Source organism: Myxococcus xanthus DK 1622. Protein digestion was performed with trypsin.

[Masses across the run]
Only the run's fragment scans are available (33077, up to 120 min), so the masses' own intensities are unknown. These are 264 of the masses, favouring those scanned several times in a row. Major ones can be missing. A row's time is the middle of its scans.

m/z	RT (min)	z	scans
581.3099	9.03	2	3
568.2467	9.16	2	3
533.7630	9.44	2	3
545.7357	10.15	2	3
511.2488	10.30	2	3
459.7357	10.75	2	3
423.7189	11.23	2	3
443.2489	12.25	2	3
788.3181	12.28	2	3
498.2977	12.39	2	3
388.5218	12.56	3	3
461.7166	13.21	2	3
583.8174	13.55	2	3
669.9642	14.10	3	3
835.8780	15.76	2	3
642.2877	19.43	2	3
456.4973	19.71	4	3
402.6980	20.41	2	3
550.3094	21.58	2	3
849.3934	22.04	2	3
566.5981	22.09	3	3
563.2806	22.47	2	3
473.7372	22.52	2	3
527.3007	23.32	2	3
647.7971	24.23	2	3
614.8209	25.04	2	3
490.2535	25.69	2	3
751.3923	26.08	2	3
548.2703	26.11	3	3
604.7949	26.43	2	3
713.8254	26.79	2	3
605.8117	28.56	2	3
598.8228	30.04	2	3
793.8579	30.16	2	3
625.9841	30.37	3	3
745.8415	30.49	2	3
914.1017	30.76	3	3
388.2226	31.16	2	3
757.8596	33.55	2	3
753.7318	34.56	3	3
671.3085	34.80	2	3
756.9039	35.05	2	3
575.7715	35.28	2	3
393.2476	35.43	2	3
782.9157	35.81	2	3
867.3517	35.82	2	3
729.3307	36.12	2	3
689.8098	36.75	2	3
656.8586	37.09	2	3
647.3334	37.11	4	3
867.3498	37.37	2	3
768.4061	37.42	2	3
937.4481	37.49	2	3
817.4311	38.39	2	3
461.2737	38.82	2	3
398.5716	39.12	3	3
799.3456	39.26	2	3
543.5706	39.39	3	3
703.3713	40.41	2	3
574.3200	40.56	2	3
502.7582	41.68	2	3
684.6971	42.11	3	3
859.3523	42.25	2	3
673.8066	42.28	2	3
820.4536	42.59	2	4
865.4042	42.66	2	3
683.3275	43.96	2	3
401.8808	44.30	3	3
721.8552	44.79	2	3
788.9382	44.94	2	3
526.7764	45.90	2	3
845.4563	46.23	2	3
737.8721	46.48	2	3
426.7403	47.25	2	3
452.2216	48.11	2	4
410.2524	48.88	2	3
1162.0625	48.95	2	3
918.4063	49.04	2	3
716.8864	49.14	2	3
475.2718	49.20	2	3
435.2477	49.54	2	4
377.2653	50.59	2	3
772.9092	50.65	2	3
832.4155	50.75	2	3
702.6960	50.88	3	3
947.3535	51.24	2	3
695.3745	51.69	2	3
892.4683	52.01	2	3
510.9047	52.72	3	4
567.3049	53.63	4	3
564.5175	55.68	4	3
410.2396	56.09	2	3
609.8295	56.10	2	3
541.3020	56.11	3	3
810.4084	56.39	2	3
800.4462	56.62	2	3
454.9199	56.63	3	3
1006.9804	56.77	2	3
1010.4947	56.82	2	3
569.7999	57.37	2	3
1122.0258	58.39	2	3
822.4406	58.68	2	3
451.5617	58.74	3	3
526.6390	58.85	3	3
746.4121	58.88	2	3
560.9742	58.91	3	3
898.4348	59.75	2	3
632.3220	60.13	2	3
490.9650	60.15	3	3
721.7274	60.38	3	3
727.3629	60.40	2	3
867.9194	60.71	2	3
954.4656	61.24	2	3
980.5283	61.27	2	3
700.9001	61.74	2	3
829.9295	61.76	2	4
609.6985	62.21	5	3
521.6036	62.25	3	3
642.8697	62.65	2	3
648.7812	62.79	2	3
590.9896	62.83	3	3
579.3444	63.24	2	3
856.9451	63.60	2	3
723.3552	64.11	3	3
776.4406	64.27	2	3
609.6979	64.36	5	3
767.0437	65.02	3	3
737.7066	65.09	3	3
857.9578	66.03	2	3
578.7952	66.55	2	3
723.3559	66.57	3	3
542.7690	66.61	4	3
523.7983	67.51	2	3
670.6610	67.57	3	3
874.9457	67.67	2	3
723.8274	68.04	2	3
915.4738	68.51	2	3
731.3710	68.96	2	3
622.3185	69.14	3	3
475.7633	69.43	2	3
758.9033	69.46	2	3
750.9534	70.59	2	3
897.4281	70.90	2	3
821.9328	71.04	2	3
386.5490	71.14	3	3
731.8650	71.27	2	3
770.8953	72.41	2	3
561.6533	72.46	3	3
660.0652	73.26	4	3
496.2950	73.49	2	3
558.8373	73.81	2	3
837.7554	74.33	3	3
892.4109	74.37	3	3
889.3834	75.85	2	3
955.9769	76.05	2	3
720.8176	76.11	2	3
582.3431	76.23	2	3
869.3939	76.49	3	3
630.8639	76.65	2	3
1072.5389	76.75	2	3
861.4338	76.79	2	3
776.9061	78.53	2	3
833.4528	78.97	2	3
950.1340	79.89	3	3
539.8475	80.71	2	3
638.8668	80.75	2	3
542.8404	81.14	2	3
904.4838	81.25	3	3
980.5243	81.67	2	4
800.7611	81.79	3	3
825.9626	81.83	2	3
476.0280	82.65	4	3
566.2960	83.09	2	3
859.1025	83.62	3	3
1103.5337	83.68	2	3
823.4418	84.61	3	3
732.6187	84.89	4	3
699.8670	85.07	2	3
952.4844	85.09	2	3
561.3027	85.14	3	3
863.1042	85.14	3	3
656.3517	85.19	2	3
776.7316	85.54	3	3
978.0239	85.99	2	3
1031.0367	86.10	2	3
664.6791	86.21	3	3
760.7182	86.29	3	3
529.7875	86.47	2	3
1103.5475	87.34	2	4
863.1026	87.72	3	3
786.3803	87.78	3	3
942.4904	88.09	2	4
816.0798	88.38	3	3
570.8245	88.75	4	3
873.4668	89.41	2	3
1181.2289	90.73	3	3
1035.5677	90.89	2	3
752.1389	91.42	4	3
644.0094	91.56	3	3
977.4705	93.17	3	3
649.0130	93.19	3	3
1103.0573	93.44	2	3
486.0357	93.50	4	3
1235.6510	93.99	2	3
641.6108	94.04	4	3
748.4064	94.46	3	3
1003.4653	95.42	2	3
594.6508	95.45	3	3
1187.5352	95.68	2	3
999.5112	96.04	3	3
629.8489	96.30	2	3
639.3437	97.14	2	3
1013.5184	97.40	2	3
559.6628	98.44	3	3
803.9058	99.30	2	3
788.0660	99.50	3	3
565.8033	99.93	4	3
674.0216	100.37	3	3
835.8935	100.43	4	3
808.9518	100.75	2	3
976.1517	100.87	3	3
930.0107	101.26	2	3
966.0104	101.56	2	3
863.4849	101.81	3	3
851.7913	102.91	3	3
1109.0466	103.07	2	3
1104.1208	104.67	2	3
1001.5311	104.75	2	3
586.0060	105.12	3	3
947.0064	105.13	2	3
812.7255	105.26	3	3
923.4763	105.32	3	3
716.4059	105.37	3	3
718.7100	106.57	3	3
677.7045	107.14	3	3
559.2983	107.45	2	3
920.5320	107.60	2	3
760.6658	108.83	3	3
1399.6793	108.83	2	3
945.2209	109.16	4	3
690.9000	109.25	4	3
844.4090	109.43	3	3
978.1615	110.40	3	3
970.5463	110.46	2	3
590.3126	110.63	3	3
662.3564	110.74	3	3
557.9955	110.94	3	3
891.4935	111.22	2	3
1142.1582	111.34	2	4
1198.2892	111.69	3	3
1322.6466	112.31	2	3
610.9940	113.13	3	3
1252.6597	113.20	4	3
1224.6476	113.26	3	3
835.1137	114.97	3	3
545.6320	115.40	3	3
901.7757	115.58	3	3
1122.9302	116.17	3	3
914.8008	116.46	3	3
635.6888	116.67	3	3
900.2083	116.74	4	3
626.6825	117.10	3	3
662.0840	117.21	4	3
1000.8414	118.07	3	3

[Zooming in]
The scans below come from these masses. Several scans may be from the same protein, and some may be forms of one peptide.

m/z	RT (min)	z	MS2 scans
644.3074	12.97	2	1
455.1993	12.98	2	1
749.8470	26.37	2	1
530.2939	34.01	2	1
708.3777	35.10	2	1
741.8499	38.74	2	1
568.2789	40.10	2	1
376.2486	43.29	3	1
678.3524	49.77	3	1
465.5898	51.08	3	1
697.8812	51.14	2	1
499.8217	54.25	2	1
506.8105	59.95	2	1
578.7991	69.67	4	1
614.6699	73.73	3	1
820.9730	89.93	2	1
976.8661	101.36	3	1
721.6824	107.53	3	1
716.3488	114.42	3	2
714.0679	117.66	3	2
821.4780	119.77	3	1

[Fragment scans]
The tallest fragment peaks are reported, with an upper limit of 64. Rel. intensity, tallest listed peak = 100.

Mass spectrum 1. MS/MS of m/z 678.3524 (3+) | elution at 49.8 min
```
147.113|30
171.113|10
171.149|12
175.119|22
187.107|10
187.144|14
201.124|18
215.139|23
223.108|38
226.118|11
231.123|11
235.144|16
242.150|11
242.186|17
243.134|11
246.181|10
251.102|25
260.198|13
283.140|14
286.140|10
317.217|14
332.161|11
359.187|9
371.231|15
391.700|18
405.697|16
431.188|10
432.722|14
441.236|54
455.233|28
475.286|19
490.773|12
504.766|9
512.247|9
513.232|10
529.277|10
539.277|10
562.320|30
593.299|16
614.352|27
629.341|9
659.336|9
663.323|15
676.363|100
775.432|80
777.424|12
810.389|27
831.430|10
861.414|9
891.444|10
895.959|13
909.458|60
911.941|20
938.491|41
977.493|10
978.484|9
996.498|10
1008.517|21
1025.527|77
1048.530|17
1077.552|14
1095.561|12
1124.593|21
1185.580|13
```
Fragment ions: 147.11 [y1 +K], 246.18 [y2 +V], 317.22 [y3 +A], 475.29 [y5 +SA], 562.32 [y6 +S], 676.36 [y7 +N], 775.43 [y8 +V], 938.49 [y9 +Y], 1025.53 [y10 +S], 1124.59 [y11 +V], 663.32 [b6], 332.16 [b6²⁺], 810.39 [b7 +F], 405.70 [b7²⁺], 909.46 [b8 +V], 455.23 [b8²⁺], 1008.52 [b9 +V], 504.77 [b9²⁺], 1095.56 [b10 +S], 371.23 [y4-NH3], 659.34 [y7-NH3], 226.12 [b2-H2O], 891.44 [b8-H2O], 1077.55 [b10-H2O], 539.28 [b10-H2O²⁺], 171.11 [int(AV)], 187.11 [int(VS)], 223.11 [int(SY-CO)], 242.15 [int(AAV)], 251.10 [int(SY)], 283.14 [int(PNA)], 529.28 [int(PNAFV)]
Assignment: DKHPNAFVVSYVNSSAAVK
Match confidence: confident, 99%

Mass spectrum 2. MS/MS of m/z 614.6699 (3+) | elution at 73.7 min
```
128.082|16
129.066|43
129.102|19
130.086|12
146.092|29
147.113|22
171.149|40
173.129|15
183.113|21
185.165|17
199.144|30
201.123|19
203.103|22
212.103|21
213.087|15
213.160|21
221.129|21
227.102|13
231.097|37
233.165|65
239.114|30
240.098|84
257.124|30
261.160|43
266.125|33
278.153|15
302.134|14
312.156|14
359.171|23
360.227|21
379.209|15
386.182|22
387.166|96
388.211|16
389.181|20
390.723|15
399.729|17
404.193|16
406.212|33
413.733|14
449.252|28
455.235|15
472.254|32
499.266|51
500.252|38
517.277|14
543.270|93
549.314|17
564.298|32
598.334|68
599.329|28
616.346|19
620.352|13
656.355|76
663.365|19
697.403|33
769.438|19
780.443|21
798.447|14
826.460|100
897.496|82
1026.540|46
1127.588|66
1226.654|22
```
Fragment ions: 147.11 [y1 +K], 278.15 [y2 +M], 406.21 [y3 +Q], 543.27 [y4 +H], 656.36 [y5 +I], 769.44 [y6 +I], 826.46 [y7 +G], 413.73 [y7²⁺], 897.50 [y8 +A], 449.25 [y8²⁺], 1026.54 [y9 +E], 1127.59 [y10 +T], 564.30 [y10²⁺], 1226.65 [y11 +V], 663.37 [y12²⁺ +V], 257.12 [b2 +QQ], 404.19 [b3 +F], 517.28 [b4 +I], 616.35 [b5 +V], 129.10 [y1-H2O], 130.09 [y1-NH3], 389.18 [y3-NH3], 239.11 [b2-H2O], 240.10 [b2-NH3], 386.18 [b3-H2O], 387.17 [b3-NH3], 499.27 [b4-H2O], 500.25 [b4-NH3], 598.33 [b5-H2O], 697.40 [b6-H2O], 798.45 [b7-H2O], 129.07 [int(AG)], 171.15 [int(VV-CO)], 173.13 [int(VT-CO)], 183.11 [int(VT-H2O)], 185.17 [int(IV-CO)], 199.14 [int(VV)], 201.12 [int(VT)], 203.10 [int(TE-CO)], 213.09 [int(TE-H2O)], 213.16 [int(IV)], 231.10 [int(TE)], 233.17 [int(FI-CO)], 261.16 [int(FI)], 266.13 [int(HQ)], 302.13 [int(TEA)], 360.23 [int(FIV)], 379.21 [int(IHQ)]
Assignment: QQFIVVTEAGIIHQMK
Match confidence: confident, 99%

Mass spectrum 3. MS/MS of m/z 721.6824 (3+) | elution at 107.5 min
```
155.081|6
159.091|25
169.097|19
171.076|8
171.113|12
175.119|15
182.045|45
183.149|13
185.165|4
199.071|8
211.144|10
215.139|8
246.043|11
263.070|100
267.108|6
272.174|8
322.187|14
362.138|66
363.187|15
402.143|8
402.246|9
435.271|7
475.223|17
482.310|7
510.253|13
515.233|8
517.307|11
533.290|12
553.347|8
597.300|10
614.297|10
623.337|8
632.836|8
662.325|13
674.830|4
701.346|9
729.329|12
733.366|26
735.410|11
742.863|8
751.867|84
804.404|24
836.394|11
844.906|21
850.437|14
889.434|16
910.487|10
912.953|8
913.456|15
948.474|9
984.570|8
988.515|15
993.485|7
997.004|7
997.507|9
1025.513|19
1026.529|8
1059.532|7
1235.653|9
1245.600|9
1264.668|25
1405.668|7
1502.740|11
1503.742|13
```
Fragment ions: 363.19 [y3 +SEK], 510.25 [y4 +F], 623.34 [y5 +I], 889.43 [y7 +HE], 988.52 [y8 +V], 674.83 [y11²⁺ +SC[Carbamidomethyl]I], 1405.67 [y12 +G], 1502.74 [y13 +P], 751.87 [y13²⁺], 844.91 [y14²⁺ +W], 263.07 [b2 +DM[Oxidation]], 362.14 [b3 +V], 475.22 [b4 +L], 742.86 [y13-H2O²⁺], 836.39 [y14-NH3²⁺], 199.07 [b2-CH4SO], 597.30 [b5-CH4SO], 155.08 [int(PG)], 267.11 [int(HE)], 402.14 [int(PGSC[Carbamidomethyl])], 614.30 [int(PGSC[Carbamidomethyl]IV)], 159.09 [imm(W)], 1503.74 [y13 13C]
Assignment: DM[Oxidation]VLWPGSC[Carbamidomethyl]IVHEIFSEK
Match confidence: confident, 99%
Probably co-isolated: FPTVDASLIDEGLAAEMGAVR, charge 3, m/z 721.36; its peaks: 175.12 [y1], 402.25 [y4], 662.33 [y6], 733.37 [y7], 804.40 [y8], 1059.53 [b10], 1245.60 [b12]

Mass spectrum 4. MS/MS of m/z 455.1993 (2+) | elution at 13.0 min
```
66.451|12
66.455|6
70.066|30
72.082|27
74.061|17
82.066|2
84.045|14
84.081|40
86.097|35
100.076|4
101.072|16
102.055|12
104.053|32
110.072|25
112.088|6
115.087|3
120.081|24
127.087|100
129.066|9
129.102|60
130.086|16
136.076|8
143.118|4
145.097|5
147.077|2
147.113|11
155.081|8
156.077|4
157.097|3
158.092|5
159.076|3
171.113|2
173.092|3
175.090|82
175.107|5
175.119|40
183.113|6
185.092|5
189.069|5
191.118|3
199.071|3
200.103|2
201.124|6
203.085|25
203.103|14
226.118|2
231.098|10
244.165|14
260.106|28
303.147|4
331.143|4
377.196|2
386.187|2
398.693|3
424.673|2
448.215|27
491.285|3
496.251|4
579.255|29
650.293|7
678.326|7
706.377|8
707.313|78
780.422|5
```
Fragment ions: 175.12 [y1 +R], 448.22 [y4 +GTD], 579.26 [y5 +M], 650.29 [y6 +A], 707.31 [y7 +G], 203.09 [b2 +AM], 260.11 [b3 +G], 331.14 [b4 +A], 158.09 [y1-NH3], 175.09 [a2], 303.15 [a4], 74.06 [imm(T)], 104.05 [imm(M)], 112.09 [imm(R-NH3)]
Assignment: AMGAMGTDR
Match confidence: confident, 99%

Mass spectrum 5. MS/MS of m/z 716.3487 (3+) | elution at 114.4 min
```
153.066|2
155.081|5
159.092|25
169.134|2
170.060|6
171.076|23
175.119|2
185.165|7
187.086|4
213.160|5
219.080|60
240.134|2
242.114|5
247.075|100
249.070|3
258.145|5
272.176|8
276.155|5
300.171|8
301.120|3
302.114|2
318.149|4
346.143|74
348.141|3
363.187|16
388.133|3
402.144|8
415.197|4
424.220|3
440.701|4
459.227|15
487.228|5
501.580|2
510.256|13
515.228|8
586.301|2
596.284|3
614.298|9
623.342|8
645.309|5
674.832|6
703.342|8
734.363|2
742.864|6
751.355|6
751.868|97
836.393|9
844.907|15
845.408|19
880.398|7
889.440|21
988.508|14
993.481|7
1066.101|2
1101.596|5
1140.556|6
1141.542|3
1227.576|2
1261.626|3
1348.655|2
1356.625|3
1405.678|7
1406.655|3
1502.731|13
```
Against scan 3, the neutral mass is about 16.00 Da lighter. Recurring here: that scan's y5, y7, y8, y11²⁺, y12, y13, y13²⁺ and y14²⁺. Moved by the same mass: scan 3's b2 to 247.08, b3 to 346.14, b4 to 459.23.
Fragment ions: 276.16 [y2 +EK], 363.19 [y3 +S], 510.26 [y4 +F], 623.34 [y5 +I], 889.44 [y7 +HE], 988.51 [y8 +V], 1101.60 [y9 +I], 1261.63 [y10 +C[Carbamidomethyl]], 1348.66 [y11 +S], 674.83 [y11²⁺], 1405.68 [y12 +G], 703.34 [y12²⁺], 1502.73 [y13 +P], 751.87 [y13²⁺], 844.91 [y14²⁺ +W], 247.08 [b2 +DM], 346.14 [b3 +V], 459.23 [b4 +L], 645.31 [b5 +W], 258.15 [y2-H2O], 742.86 [y13-H2O²⁺], 836.39 [y14-NH3²⁺], 219.08 [a2], 318.15 [a3], 155.08 [int(PG)], 185.17 [int(VL-CO)], 213.16 [int(VL)], 242.11 [int(PGS)], 272.18 [int(LW-CO)], 300.17 [int(LW)], 402.14 [int(PGSC[Carbamidomethyl])], 515.23 [int(PGSC[Carbamidomethyl]I)], 614.30 [int(PGSC[Carbamidomethyl]IV)], 159.09 [imm(W)], 845.41 [y14²⁺ 13C]
Assignment: DMVLWPGSC[Carbamidomethyl]IVHEIFSEK
Match confidence: confident, 99%

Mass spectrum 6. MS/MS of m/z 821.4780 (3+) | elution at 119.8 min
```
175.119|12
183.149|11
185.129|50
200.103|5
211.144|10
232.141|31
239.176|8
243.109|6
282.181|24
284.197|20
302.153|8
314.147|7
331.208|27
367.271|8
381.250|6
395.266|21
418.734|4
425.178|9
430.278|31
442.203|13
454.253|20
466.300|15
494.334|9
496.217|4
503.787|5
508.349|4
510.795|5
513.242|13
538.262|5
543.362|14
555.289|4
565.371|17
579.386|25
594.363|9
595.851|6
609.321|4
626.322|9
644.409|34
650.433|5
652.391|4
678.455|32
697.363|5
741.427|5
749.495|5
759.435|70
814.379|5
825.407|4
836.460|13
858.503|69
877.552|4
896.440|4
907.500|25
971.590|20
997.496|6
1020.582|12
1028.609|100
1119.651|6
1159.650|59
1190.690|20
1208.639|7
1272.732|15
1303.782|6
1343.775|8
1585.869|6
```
Fragment ions: 175.12 [y1 +R], 232.14 [y2 +G], 331.21 [y3 +V], 430.28 [y4 +V], 543.36 [y5 +L], 644.41 [y6 +T], 759.44 [y7 +D], 858.50 [y8 +V], 971.59 [y9 +L], 1028.61 [y10 +G], 1159.65 [y11 +M], 1272.73 [y12 +L], 1343.78 [y13 +A], 1585.87 [y16 +GGQ], 185.13 [b2 +LA], 284.20 [b3 +V], 381.25 [b4 +P], 494.33 [b5 +I], 565.37 [b6 +A], 678.46 [b7 +I], 749.50 [b8 +A], 877.55 [b9 +Q], 1119.65 [b12 +GGQ], 1190.69 [b13 +A], 1303.78 [b14 +L], 741.43 [y7-H2O], 183.15 [int(PI-CO)], 200.10 [int(AQ)], 211.14 [int(PI)], 243.11 [int(QGG)], 282.18 [int(PIA)], 302.15 [int(LMG)], 314.15 [int(AQGG)], 395.27 [int(PIAI)], 466.30 [int(PIAIA)], 594.36 [int(PIAIAQ)]
Assignment: LAVPIAIAQGGQALMGLVDTLVVGR
Match confidence: confident, 99%

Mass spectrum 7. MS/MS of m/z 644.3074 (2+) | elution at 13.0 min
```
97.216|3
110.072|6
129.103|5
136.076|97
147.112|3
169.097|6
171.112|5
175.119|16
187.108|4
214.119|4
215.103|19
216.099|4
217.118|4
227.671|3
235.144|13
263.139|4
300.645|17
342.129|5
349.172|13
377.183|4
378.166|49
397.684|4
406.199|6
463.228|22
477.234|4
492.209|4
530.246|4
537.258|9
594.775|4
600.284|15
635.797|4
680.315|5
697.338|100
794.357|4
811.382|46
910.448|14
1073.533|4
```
Fragment ions: 175.12 [y1 +R], 463.23 [y5], 600.28 [y6 +H], 300.65 [y6²⁺], 697.34 [y7 +P], 349.17 [y7²⁺], 811.38 [y8 +N], 910.45 [y9 +V], 537.26 [y10²⁺ +Y], 594.78 [y11²⁺ +D], 215.10 [b2 +VD], 378.17 [b3 +Y], 477.23 [b4 +V], 680.32 [y7-NH3], 794.36 [y8-NH3], 397.68 [y8-NH3²⁺], 187.11 [a2], 635.80 [precursor-NH3²⁺], 214.12 [int(VN)], 235.14 [int(YV-CO)], 263.14 [int(YV)], 377.18 [int(YVN)], 492.21 [int(DYVN)], 110.07 [imm(H)], 136.08 [imm(Y)]
Assignment: VDYVNPHGSGSR
Match confidence: confident, 99%

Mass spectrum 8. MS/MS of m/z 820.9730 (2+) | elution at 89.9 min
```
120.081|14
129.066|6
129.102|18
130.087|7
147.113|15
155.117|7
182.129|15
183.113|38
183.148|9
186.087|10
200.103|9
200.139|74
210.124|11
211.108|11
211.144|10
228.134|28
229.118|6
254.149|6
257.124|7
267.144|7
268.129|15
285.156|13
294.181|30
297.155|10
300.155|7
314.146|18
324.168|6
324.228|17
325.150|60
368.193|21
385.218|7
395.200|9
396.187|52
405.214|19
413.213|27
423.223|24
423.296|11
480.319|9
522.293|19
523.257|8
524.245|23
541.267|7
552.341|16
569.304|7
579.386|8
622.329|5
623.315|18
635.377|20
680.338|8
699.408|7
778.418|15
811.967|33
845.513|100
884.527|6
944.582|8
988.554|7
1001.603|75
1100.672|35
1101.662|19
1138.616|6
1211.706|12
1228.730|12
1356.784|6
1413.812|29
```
Fragment ions: 147.11 [y1 +K], 294.18 [y2 +F], 423.22 [y3 +E], 522.29 [y4 +V], 635.38 [y5 +L], 845.51 [y7 +PI], 944.58 [y8 +V], 1001.60 [y9 +G], 1100.67 [y10 +V], 1228.73 [y11 +Q], 1356.78 [y13 +GA], 1413.81 [y14 +G], 228.13 [b2 +QV], 285.16 [b3 +G], 413.21 [b5 +GA], 129.10 [y1-H2O], 130.09 [y1-NH3], 405.21 [y3-H2O], 1211.71 [y11-NH3], 210.12 [b2-H2O], 211.11 [b2-NH3], 267.14 [b3-H2O], 268.13 [b3-NH3], 324.17 [b4-H2O], 325.15 [b4-NH3], 395.20 [b5-H2O], 396.19 [b5-NH3], 523.26 [b6-H2O], 524.25 [b6-NH3], 622.33 [b7-H2O], 623.32 [b7-NH3], 680.34 [b8-NH3], 778.42 [b9-H2O], 988.55 [b11-H2O], 200.14 [a2], 385.22 [a5], 811.97 [precursor-H2O²⁺], 129.07 [int(GA)], 183.15 [int(PI-CO)], 186.09 [int(GGA)], 200.10 [int(AQ)], 211.14 [int(PI)], 229.12 [int(VE)], 254.15 [int(GVP)], 257.12 [int(GAQ)], 314.15 [int(GGAQ)], 324.23 [int(PIL)], 423.30 [int(VPIL)], 552.34 [int(PILVE)], 699.41 [int(PILVEF)], 120.08 [imm(F)]
Assignment: QVGGAQVGVPILVEFK
Match confidence: confident, 99%

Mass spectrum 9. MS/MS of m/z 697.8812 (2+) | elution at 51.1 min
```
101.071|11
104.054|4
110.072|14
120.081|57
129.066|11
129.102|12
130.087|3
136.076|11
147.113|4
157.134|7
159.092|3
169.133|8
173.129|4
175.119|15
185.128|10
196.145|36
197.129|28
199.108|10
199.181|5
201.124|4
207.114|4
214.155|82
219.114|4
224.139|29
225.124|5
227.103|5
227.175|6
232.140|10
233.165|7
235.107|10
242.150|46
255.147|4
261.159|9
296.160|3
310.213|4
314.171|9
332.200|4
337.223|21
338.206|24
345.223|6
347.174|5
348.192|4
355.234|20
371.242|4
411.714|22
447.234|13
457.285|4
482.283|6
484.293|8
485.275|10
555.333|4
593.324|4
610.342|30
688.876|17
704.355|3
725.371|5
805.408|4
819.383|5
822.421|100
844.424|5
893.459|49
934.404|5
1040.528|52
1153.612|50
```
Fragment ions: 175.12 [y1 +R], 232.14 [y2 +G], 345.22 [y3 +L], 482.28 [y4 +H], 610.34 [y5 +Q], 725.37 [y6 +D], 822.42 [y7 +P], 411.71 [y7²⁺], 893.46 [y8 +A], 447.23 [y8²⁺], 1040.53 [y9 +F], 1153.61 [y10 +L], 242.15 [b2 +QI], 355.23 [b3 +L], 224.14 [b2-H2O], 225.12 [b2-NH3], 337.22 [b3-H2O], 338.21 [b3-NH3], 484.29 [b4-H2O], 485.28 [b4-NH3], 555.33 [b5-H2O], 101.07 [a1], 214.16 [a2], 688.88 [precursor-H2O²⁺], 199.18 [int(IL-CO)], 219.11 [int(FA)], 227.18 [int(IL)], 233.17 [int(LF-CO)], 261.16 [int(LF)], 332.20 [int(LFA)], 110.07 [imm(H)], 120.08 [imm(F)]
Assignment: QILFAPDQHLGR
Match confidence: confident, 99%

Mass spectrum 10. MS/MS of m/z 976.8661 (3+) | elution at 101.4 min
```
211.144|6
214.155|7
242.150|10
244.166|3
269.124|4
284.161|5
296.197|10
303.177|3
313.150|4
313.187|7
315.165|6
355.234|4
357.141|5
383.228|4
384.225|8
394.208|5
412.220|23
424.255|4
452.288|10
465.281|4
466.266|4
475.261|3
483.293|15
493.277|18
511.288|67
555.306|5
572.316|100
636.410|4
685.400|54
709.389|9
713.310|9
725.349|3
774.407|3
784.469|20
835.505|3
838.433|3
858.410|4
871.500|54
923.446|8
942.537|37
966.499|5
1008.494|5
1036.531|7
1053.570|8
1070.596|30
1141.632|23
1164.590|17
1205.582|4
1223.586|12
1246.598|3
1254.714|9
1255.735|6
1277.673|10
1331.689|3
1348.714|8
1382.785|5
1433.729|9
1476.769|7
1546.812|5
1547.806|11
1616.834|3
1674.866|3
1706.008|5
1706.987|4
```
Fragment ions: 303.18 [y2 +QR], 475.26 [y4 +TA], 572.32 [y5 +P], 685.40 [y6 +I], 784.47 [y7 +V], 871.50 [y8 +S], 942.54 [y9 +A], 1070.60 [y10 +Q], 1141.63 [y11 +A], 1254.71 [y12 +L], 1382.79 [y13 +Q], 1706.01 [y16 +PIL], 313.15 [b4], 412.22 [b5 +V], 511.29 [b6 +V], 709.39 [b8 +PT], 1223.59 [b14], 1433.73 [b16 +PI], 1546.81 [b17 +L], 1674.87 [b18 +Q], 384.23 [y7-NH3²⁺], 1053.57 [y10-NH3], 394.21 [b5-H2O], 493.28 [b6-H2O], 1205.58 [b14-H2O], 483.29 [a6], 211.14 [int(PI)], 214.16 [int(LQ-CO)], 242.15 [int(LQ)], 284.16 [int(SPV)], 296.20 [int(PVV)], 313.19 [int(QLA)], 355.23 [int(ILQ)], 357.14 [int(PSGD)], 383.23 [int(SPVV)], 452.29 [int(PILQ)], 636.41 [int(PILQLA)]
Assignment: GASPVVPTPSGDSAPILQLAQASVIPTAQR
Match confidence: confident, 99%

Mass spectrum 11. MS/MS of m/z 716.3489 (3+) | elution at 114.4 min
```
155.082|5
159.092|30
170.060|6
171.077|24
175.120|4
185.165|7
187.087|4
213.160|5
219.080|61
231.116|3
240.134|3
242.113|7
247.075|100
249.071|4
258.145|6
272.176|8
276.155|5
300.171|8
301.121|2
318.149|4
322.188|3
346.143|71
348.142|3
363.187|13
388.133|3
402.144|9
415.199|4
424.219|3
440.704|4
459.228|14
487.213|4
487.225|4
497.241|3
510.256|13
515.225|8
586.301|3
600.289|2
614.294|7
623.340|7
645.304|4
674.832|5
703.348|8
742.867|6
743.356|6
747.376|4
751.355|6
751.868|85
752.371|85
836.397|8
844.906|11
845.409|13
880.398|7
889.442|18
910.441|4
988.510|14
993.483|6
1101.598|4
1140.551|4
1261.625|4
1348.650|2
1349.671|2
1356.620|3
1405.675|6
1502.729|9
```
The same precursor as scan 5 and at about the same time. The peaks in common include scan 5's y10, y11, y11²⁺, y12, y12²⁺, y13, y13²⁺ and y14²⁺.
Fragment ions: 276.16 [y2 +EK], 363.19 [y3 +S], 510.26 [y4 +F], 623.34 [y5 +I], 889.44 [y7 +HE], 988.51 [y8 +V], 1101.60 [y9 +I], 1261.63 [y10 +C[Carbamidomethyl]], 1348.65 [y11 +S], 674.83 [y11²⁺], 1405.68 [y12 +G], 703.35 [y12²⁺], 1502.73 [y13 +P], 751.87 [y13²⁺], 844.91 [y14²⁺ +W], 247.08 [b2 +DM], 346.14 [b3 +V], 459.23 [b4 +L], 645.30 [b5 +W], 258.15 [y2-H2O], 742.87 [y13-H2O²⁺], 743.36 [y13-NH3²⁺], 836.40 [y14-NH3²⁺], 219.08 [a2], 318.15 [a3], 155.08 [int(PG)], 185.17 [int(VL-CO)], 213.16 [int(VL)], 231.12 [int(MV)], 242.11 [int(PGS)], 272.18 [int(LW-CO)], 300.17 [int(LW)], 402.14 [int(PGSC[Carbamidomethyl])], 515.23 [int(PGSC[Carbamidomethyl]I)], 614.29 [int(PGSC[Carbamidomethyl]IV)], 159.09 [imm(W)], 752.37 [y13²⁺ 13C], 845.41 [y14²⁺ 13C]
Assignment: DMVLWPGSC[Carbamidomethyl]IVHEIFSEK
Match confidence: confident, 99%

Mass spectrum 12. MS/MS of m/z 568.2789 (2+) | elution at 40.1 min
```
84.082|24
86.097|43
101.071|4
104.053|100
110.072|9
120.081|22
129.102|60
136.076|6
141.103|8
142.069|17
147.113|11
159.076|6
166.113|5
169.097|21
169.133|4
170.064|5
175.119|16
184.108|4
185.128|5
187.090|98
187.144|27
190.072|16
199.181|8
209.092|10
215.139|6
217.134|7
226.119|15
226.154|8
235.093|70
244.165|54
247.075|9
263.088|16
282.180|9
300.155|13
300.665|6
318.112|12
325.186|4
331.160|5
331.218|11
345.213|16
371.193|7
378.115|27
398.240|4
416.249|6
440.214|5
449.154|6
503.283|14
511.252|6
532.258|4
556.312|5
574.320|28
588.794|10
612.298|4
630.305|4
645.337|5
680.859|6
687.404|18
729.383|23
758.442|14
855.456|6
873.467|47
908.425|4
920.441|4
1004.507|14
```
Fragment ions: 147.11 [y1 +K], 244.17 [y2 +P], 345.21 [y3 +T], 416.25 [y4 +A], 503.28 [y5 +S], 574.32 [y6 +A], 687.40 [y7 +L], 758.44 [y8 +A], 873.47 [y9 +D], 1004.51 [y10 +M], 263.09 [b2 +MM], 378.12 [b3 +D], 449.15 [b4 +A], 129.10 [y1-H2O], 226.15 [y2-H2O], 398.24 [y4-H2O], 556.31 [y6-H2O], 855.46 [y9-H2O], 235.09 [a2], 159.08 [int(AS)], 185.13 [int(AL)], 247.08 [int(MD)], 300.16 [int(DAL)], 318.11 [int(MDA)], 331.16 [int(ASAT)], 371.19 [int(DALA)], 84.08 [imm(K-NH3)], 86.10 [imm(L/I)], 104.05 [imm(M)]
Assignment: MMDALASATPK
Match confidence: confident, 99%

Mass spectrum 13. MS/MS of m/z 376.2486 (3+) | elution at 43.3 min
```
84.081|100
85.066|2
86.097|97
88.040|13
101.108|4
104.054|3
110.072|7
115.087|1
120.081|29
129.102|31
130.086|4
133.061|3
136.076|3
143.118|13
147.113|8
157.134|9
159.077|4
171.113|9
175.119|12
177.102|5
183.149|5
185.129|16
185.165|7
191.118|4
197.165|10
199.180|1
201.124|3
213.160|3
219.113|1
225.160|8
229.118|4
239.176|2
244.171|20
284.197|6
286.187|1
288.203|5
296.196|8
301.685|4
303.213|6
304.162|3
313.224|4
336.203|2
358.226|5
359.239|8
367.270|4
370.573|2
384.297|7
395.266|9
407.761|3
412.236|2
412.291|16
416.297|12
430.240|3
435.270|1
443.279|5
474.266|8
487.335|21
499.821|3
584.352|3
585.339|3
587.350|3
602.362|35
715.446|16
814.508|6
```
Fragment ions: 147.11 [y1 +K], 303.21 [y2 +R], 416.30 [y3 +L], 487.34 [y4 +A], 244.17 [y4²⁺], 602.36 [y5 +D], 301.69 [y5²⁺], 715.45 [y6 +L], 358.23 [y6²⁺], 814.51 [y7 +V], 407.76 [y7²⁺], 443.28 [y8²⁺ +A], 499.82 [y9²⁺ +L], 313.22 [b3 +KLA], 412.29 [b4 +V], 129.10 [y1-H2O], 130.09 [y1-NH3], 286.19 [y2-NH3], 584.35 [y5-H2O], 585.34 [y5-NH3], 225.16 [b2-NH3], 296.20 [b3-NH3], 395.27 [b4-NH3], 101.11 [a1], 384.30 [a4], 370.57 [precursor-NH3³⁺], 143.12 [int(AV-CO)], 157.13 [int(LA-CO)], 171.11 [int(AV)], 185.13 [int(LA)], 185.17 [int(VL-CO)], 201.12 [int(LD-CO)], 213.16 [int(VL)], 229.12 [int(LD)], 284.20 [int(LAV)], 84.08 [imm(K-NH3)], 86.10 [imm(L/I)], 88.04 [imm(D)]
Assignment: KLAVLDALRK
Match confidence: confident, 99%

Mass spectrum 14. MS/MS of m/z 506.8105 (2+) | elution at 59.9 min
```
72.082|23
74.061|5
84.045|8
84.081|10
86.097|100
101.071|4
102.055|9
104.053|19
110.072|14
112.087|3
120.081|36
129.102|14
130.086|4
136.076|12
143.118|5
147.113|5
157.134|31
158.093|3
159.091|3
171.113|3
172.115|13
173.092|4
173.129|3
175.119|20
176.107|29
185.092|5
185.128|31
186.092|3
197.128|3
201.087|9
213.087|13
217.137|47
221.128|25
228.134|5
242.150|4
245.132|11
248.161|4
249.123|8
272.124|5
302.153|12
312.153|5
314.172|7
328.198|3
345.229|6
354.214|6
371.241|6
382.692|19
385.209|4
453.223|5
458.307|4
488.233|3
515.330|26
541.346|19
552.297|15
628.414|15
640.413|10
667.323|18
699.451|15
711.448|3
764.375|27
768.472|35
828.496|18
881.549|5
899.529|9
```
Fragment ions: 175.12 [y1 +R], 458.31 [y4 +LGL], 515.33 [y5 +G], 628.41 [y6 +L], 699.45 [y7 +A], 828.50 [y8 +E], 899.53 [y9 +A], 185.13 [b2 +LA], 314.17 [b3 +E], 385.21 [b4 +A], 158.09 [y1-NH3], 328.20 [y3-NH3], 157.13 [a2], 228.13 [int(GLG)], 242.15 [int(ALG)], 272.12 [int(AEA)], 84.05 [imm(E-H2O)], 86.10 [imm(L/I)], 102.06 [imm(E)], 112.09 [imm(R-NH3)]
Assignment: LAEALGLGLR
Match confidence: confident, 99%

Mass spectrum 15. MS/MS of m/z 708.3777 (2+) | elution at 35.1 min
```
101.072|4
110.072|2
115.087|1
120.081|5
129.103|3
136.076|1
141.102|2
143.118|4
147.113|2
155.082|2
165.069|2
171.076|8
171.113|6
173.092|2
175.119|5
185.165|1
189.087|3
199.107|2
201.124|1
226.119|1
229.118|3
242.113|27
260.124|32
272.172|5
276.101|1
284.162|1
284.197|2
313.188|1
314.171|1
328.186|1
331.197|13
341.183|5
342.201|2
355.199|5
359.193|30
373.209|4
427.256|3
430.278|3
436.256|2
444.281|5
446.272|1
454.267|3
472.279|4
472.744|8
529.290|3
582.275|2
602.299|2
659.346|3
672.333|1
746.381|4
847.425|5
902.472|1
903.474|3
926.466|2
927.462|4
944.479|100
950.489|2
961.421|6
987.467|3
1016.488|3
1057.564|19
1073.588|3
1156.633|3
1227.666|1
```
Fragment ions: 175.12 [y1 +R], 272.17 [y2 +P], 659.35 [y6], 746.38 [y7 +S], 847.43 [y8 +T], 944.48 [y9 +P], 472.74 [y9²⁺], 529.29 [y10²⁺ +L], 1156.63 [y11 +V], 1227.67 [y12 +A], 189.09 [b2 +ST], 260.12 [b3 +A], 359.19 [b4 +V], 472.28 [b5 +L], 926.47 [y9-H2O], 927.46 [y9-NH3], 171.08 [b2-H2O], 242.11 [b3-H2O], 341.18 [b4-H2O], 454.27 [b5-H2O], 331.20 [a4], 444.28 [a5], 143.12 [int(AV-CO)], 155.08 [int(TA-H2O)], 171.11 [int(AV)], 173.09 [int(TA)], 199.11 [int(PT)], 284.20 [int(AVL)]
Assignment: STAVLPTSSVNSPR
Match confidence: confident, 99%

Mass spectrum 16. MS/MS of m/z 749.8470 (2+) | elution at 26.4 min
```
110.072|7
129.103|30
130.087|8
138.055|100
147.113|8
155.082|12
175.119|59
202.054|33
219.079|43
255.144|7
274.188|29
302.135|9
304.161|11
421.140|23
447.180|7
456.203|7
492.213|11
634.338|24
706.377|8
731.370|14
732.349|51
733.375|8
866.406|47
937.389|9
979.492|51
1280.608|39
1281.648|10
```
Fragment ions: 147.11 [y1 +K], 706.38 [y7], 866.41 [y8 +C[Carbamidomethyl]], 979.49 [y9 +I], 1280.61 [y12 +SDV], 219.08 [b2 +AM[Oxidation]], 421.14 [b4 +SD], 129.10 [y1-H2O], 130.09 [y1-NH3], 155.08 [b2-CH4SO], 302.14 [int(SDV)]
Assignment: AM[Oxidation]SDVIC[Carbamidomethyl]TSSNAVK
Match confidence: probable, 90%

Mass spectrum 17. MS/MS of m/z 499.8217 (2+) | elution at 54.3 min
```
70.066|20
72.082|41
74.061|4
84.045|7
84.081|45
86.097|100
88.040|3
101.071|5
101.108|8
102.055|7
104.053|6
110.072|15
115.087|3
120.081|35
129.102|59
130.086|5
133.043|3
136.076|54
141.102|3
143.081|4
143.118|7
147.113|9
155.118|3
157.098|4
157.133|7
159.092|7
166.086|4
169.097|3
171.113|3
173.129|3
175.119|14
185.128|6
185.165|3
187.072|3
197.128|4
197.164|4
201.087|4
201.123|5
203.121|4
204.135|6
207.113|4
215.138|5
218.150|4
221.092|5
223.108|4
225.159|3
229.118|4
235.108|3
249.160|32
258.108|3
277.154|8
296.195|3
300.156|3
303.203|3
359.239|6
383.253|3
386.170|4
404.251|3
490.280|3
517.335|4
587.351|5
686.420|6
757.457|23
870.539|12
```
Relative to scan 13, this peptide measures about 128.10 Da lighter. Moved by the same mass: scan 13's y2 to 175.12 (y1 here), y4 to 359.24 (y3 here), y6 to 587.35 (y5 here), y7 to 686.42 (y6 here).
Fragment ions: 175.12 [y1 +R], 359.24 [y3 +AL], 587.35 [y5 +LD], 686.42 [y6 +V], 757.46 [y7 +A], 870.54 [y8 +L], 225.16 [b2-NH3], 296.20 [b3-NH3], 404.25 [b8-NH3²⁺], 101.11 [a1], 300.16 [int(LDA)], 72.08 [imm(V)], 84.08 [imm(K-NH3)], 86.10 [imm(L/I)], 88.04 [imm(D)]
Assignment: KLAVLDALR
Match confidence: confident, 99%

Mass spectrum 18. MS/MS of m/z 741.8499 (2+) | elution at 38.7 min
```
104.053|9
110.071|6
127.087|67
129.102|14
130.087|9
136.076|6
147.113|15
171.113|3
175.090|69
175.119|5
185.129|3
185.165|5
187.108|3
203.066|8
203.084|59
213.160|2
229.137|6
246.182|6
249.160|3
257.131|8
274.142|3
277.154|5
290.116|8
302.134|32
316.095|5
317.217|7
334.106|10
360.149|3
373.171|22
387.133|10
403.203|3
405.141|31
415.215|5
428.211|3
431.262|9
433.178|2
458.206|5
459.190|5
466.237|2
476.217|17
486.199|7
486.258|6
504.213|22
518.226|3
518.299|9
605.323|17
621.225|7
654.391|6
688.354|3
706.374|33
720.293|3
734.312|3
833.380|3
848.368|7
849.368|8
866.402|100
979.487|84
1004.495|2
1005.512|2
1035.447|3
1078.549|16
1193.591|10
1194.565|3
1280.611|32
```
Against scan 16, this peptide measures about 15.99 Da lighter. Recurring here: that scan's y1, y7, y8, y9 and y12. Shifted by that mass: scan 16's b2 to 203.08, b4 to 405.14.
Fragment ions: 147.11 [y1 +K], 246.18 [y2 +V], 317.22 [y3 +A], 431.26 [y4 +N], 518.30 [y5 +S], 605.32 [y6 +S], 706.37 [y7 +T], 866.40 [y8 +C[Carbamidomethyl]], 979.49 [y9 +I], 1078.55 [y10 +V], 1193.59 [y11 +D], 1280.61 [y12 +S], 203.08 [b2 +AM], 290.12 [b3 +S], 405.14 [b4 +D], 504.21 [b5 +V], 129.10 [y1-H2O], 130.09 [y1-NH3], 688.35 [y7-H2O], 849.37 [y8-NH3], 387.13 [b4-H2O], 486.20 [b5-H2O], 175.09 [a2], 476.22 [a5], 171.11 [int(AV)], 185.17 [int(VI-CO)], 203.07 [int(SD)], 213.16 [int(VI)], 302.13 [int(SDV)], 316.10 [int(MSD-H2O)], 334.11 [int(MSD)], 360.15 [int(SSNA)], 415.22 [int(SDVI)], 433.18 [int(MSDV)], 104.05 [imm(M)]
Assignment: AMSDVIC[Carbamidomethyl]TSSNAVK
Match confidence: confident, 99%

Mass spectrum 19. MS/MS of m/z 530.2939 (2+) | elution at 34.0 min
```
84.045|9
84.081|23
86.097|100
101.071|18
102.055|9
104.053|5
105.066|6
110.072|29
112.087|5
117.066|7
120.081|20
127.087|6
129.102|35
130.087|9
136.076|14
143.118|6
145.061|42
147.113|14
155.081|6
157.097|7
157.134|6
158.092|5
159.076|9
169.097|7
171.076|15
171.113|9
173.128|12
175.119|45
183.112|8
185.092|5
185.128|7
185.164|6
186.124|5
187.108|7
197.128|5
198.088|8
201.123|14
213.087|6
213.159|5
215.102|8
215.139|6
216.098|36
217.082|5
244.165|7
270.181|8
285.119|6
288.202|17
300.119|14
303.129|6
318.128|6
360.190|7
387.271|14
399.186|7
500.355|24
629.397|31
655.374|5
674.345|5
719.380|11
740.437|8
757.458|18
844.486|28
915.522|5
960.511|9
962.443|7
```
Fragment ions: 175.12 [y1 +R], 288.20 [y2 +L], 387.27 [y3 +V], 500.36 [y4 +L], 629.40 [y5 +E], 757.46 [y6 +Q], 844.49 [y7 +S], 915.52 [y8 +A], 145.06 [b2 +SG], 216.10 [b3 +A], 303.13 [b4 +S], 158.09 [y1-NH3], 198.09 [b3-H2O], 285.12 [b4-H2O], 117.07 [a2], 159.08 [int(AS)], 185.16 [int(LV-CO)], 213.16 [int(LV)], 84.05 [imm(E-H2O)], 86.10 [imm(L/I)], 101.07 [imm(Q)], 102.06 [imm(E)], 112.09 [imm(R-NH3)]
Assignment: SGASQELVLR
Match confidence: confident, 99%

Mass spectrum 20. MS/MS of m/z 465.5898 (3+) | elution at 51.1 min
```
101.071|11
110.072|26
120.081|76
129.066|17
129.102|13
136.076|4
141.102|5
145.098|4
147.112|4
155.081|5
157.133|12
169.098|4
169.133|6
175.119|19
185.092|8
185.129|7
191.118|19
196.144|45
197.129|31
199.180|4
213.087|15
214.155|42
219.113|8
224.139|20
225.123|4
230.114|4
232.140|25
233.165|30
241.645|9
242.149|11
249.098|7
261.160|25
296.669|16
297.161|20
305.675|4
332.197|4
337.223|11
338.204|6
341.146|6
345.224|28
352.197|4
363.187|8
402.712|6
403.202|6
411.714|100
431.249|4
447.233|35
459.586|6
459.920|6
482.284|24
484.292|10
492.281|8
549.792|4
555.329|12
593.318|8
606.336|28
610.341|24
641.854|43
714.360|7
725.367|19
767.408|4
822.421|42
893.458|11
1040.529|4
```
Same neutral mass as scan 9, at another charge and at about the same time. Shared peaks include scan 9's y4, y5, y6, y7, y7²⁺, y8, y8²⁺ and y9.
Fragment ions: 175.12 [y1 +R], 232.14 [y2 +G], 345.22 [y3 +L], 482.28 [y4 +H], 241.65 [y4²⁺], 610.34 [y5 +Q], 305.68 [y5²⁺], 725.37 [y6 +D], 363.19 [y6²⁺], 822.42 [y7 +P], 411.71 [y7²⁺], 893.46 [y8 +A], 447.23 [y8²⁺], 1040.53 [y9 +F], 242.15 [b2 +QI], 593.32 [y5-NH3], 297.16 [y5-NH3²⁺], 402.71 [y7-H2O²⁺], 403.20 [y7-NH3²⁺], 224.14 [b2-H2O], 225.12 [b2-NH3], 337.22 [b3-H2O], 338.20 [b3-NH3], 484.29 [b4-H2O], 555.33 [b5-H2O], 767.41 [b7-H2O], 101.07 [a1], 214.16 [a2], 459.59 [precursor-H2O³⁺], 141.10 [int(AP-CO)], 169.10 [int(AP)], 185.09 [int(PD-CO)], 191.12 [int(FA-CO)], 213.09 [int(PD)], 219.11 [int(FA)], 233.17 [int(LF-CO)], 261.16 [int(LF)], 332.20 [int(LFA)], 341.15 [int(PDQ)], 110.07 [imm(H)], 120.08 [imm(F)], 459.92 [precursor-H2O³⁺ 13C]
Assignment: QILFAPDQHLGR
Match confidence: confident, 99%

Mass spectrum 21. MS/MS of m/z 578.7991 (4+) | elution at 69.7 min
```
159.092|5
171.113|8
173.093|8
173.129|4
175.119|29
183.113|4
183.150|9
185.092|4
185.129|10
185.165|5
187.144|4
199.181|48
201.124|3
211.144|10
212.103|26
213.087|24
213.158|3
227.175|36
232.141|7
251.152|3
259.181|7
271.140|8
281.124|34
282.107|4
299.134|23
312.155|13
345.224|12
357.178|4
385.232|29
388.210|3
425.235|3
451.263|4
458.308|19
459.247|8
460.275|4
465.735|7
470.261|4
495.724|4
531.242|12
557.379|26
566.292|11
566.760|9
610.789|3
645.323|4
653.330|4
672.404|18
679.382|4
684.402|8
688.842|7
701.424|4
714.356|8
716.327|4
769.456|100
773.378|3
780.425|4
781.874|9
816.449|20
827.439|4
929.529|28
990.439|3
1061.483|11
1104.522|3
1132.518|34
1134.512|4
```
Fragment ions: 175.12 [y1 +R], 232.14 [y2 +G], 345.22 [y3 +L], 458.31 [y4 +I], 557.38 [y5 +V], 672.40 [y6 +D], 769.46 [y7 +P], 385.23 [y7²⁺], 251.15 [b2 +LH], 388.21 [b3 +H], 459.25 [b4 +A], 645.32 [b5 +W], 990.44 [b8 +TED], 495.72 [b8²⁺], 1061.48 [b9 +A], 531.24 [b9²⁺], 1132.52 [b10 +A], 566.76 [b10²⁺], 1104.52 [a10], 171.11 [int(LG)], 173.13 [int(SI-CO)], 183.11 [int(SI-H2O)], 183.15 [int(IP-CO)], 185.09 [int(PD-CO)], 185.17 [int(VI-CO)], 199.18 [int(IL-CO)], 201.12 [int(SI)], 211.14 [int(IP)], 212.10 [int(PN)], 213.09 [int(PD)], 213.16 [int(VI)], 227.18 [int(IL)], 281.12 [int(PNS-H2O)], 299.13 [int(PNS)], 312.16 [int(PDV)], 159.09 [imm(W)]
Assignment: LHHAWTEDAAPNSIPDVILGR
Match confidence: confident, 99%

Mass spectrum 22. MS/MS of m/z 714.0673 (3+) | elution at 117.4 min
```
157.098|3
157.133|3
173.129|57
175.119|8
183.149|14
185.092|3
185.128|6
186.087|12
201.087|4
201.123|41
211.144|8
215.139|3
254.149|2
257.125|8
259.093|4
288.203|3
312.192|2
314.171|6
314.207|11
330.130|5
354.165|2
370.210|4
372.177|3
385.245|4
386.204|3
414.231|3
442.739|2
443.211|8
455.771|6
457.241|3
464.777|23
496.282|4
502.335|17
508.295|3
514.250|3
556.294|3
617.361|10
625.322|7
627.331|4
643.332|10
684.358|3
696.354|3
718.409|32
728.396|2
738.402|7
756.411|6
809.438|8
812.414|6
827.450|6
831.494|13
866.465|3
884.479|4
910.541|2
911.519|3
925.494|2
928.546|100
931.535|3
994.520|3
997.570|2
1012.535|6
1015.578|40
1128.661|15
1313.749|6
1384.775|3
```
Fragment ions: 175.12 [y1 +R], 288.20 [y2 +L], 502.34 [y4 +TL], 617.36 [y5 +D], 718.41 [y6 +T], 831.49 [y7 +L], 928.55 [y8 +P], 464.78 [y8²⁺], 1015.58 [y9 +S], 508.30 [y9²⁺], 1128.66 [y10 +L], 1313.75 [y12 +GQ], 1384.78 [y13 +A], 201.12 [b2 +TV], 314.21 [b3 +L], 385.25 [b4 +A], 643.33 [b6 +EE], 756.41 [b7 +L], 827.45 [b8 +A], 884.48 [b9 +G], 1012.54 [b10 +Q], 910.54 [y8-H2O], 911.52 [y8-NH3], 455.77 [y8-H2O²⁺], 997.57 [y9-H2O], 625.32 [b6-H2O], 738.40 [b7-H2O], 809.44 [b8-H2O], 866.47 [b9-H2O], 994.52 [b10-H2O], 173.13 [a2], 157.10 [int(SP-CO)], 157.13 [int(LA-CO)], 183.15 [int(PL-CO)], 185.09 [int(SP)], 185.13 [int(LA)], 186.09 [int(GQ)], 201.09 [int(AE)], 211.14 [int(PL)], 215.14 [int(LT)], 257.13 [int(AGQ)], 259.09 [int(EE)], 312.19 [int(PLT)], 314.17 [int(LAE)], 330.13 [int(AEE)], 354.17 [int(EEL-H2O)], 370.21 [int(LAGQ)], 372.18 [int(EEL)], 386.20 [int(GQLS)], 443.21 [int(LAEE)]
Assignment: TVLAEELAGQLSPLTDTLLR
Match confidence: confident, 99%

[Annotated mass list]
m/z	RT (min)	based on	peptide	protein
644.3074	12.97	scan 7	VDYVNPHGSGSR	Polyketide synthase (Q1D5F2)
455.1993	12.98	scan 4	AMGAMGTDR	Polyketide synthase (Q1D5F2)
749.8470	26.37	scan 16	AM[Oxidation]SDVIC[Carbamidomethyl]TSSNAVK	nadA
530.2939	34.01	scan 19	SGASQELVLR	DNA-binding protein (Q1CXG0)
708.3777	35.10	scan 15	STAVLPTSSVNSPR	Multidrug-efflux transporter (Q1CWT8)
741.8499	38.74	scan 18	AMSDVIC[Carbamidomethyl]TSSNAVK	nadA
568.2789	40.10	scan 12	MMDALASATPK	pilN
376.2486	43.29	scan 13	KLAVLDALRK	pilN
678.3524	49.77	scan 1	DKHPNAFVVSYVNSSAAVK	nadA
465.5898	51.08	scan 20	QILFAPDQHLGR	nadA
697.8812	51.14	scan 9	QILFAPDQHLGR	nadA
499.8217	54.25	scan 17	KLAVLDALR	pilN
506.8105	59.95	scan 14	LAEALGLGLR	DNA-binding protein (Q1CXG0)
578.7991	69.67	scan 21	LHHAWTEDAAPNSIPDVILGR	Vegetative protein (Q1D6N3)
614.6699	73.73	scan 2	QQFIVVTEAGIIHQMK	nadA
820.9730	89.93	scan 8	QVGGAQVGVPILVEFK	pilN
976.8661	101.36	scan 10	GASPVVPTPSGDSAPILQLAQASVIPTAQR	Vegetative protein (Q1D6N3)
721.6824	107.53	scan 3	DM[Oxidation]VLWPGSC[Carbamidomethyl]IVHEIFSEK	nadA
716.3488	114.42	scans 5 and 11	DMVLWPGSC[Carbamidomethyl]IVHEIFSEK	nadA
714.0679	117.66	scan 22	TVLAEELAGQLSPLTDTLLR	Vegetative protein (Q1D6N3)
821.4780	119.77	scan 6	LAVPIAIAQGGQALMGLVDTLVVGR	Multidrug-efflux transporter (Q1CWT8)

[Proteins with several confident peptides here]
- Scans 1, 2, 3, 5, 9, 11, 16, 18 and 20: 5 peptides of Quinolinate synthase (nadA, Q1D951). These scans cover residues 103-135, 145-156, 165-182 and 229-244 of its 310 residues.
- Scans 4 and 7: 2 peptides of Polyketide synthase (MXAN_3941, Q1D5F2). These scans cover residues 210-218 and 303-314 of its 417 residues.
- Scans 6 and 15: 2 peptides of Multidrug-efflux transporter (MXAN_7022, Q1CWT8). These scans cover residues 2-15 and 24-48 of its 464 residues.
- Scans 8, 12, 13 and 17: 4 peptides of PilN (pilN, Q306N5). These scans cover residues 85-94, 102-112 and 201-216 of its 225 residues.
- Scans 10, 21 and 22: 3 peptides of Vegetative protein (MXAN_3496, Q1D6N3). These scans cover residues 10-29, 112-132 and 164-193 of its 217 residues.
- Scans 14 and 19: 2 peptides of DNA-binding protein (MXAN_6796, Q1CXG0). These scans cover residues 39-58 of its 243 residues.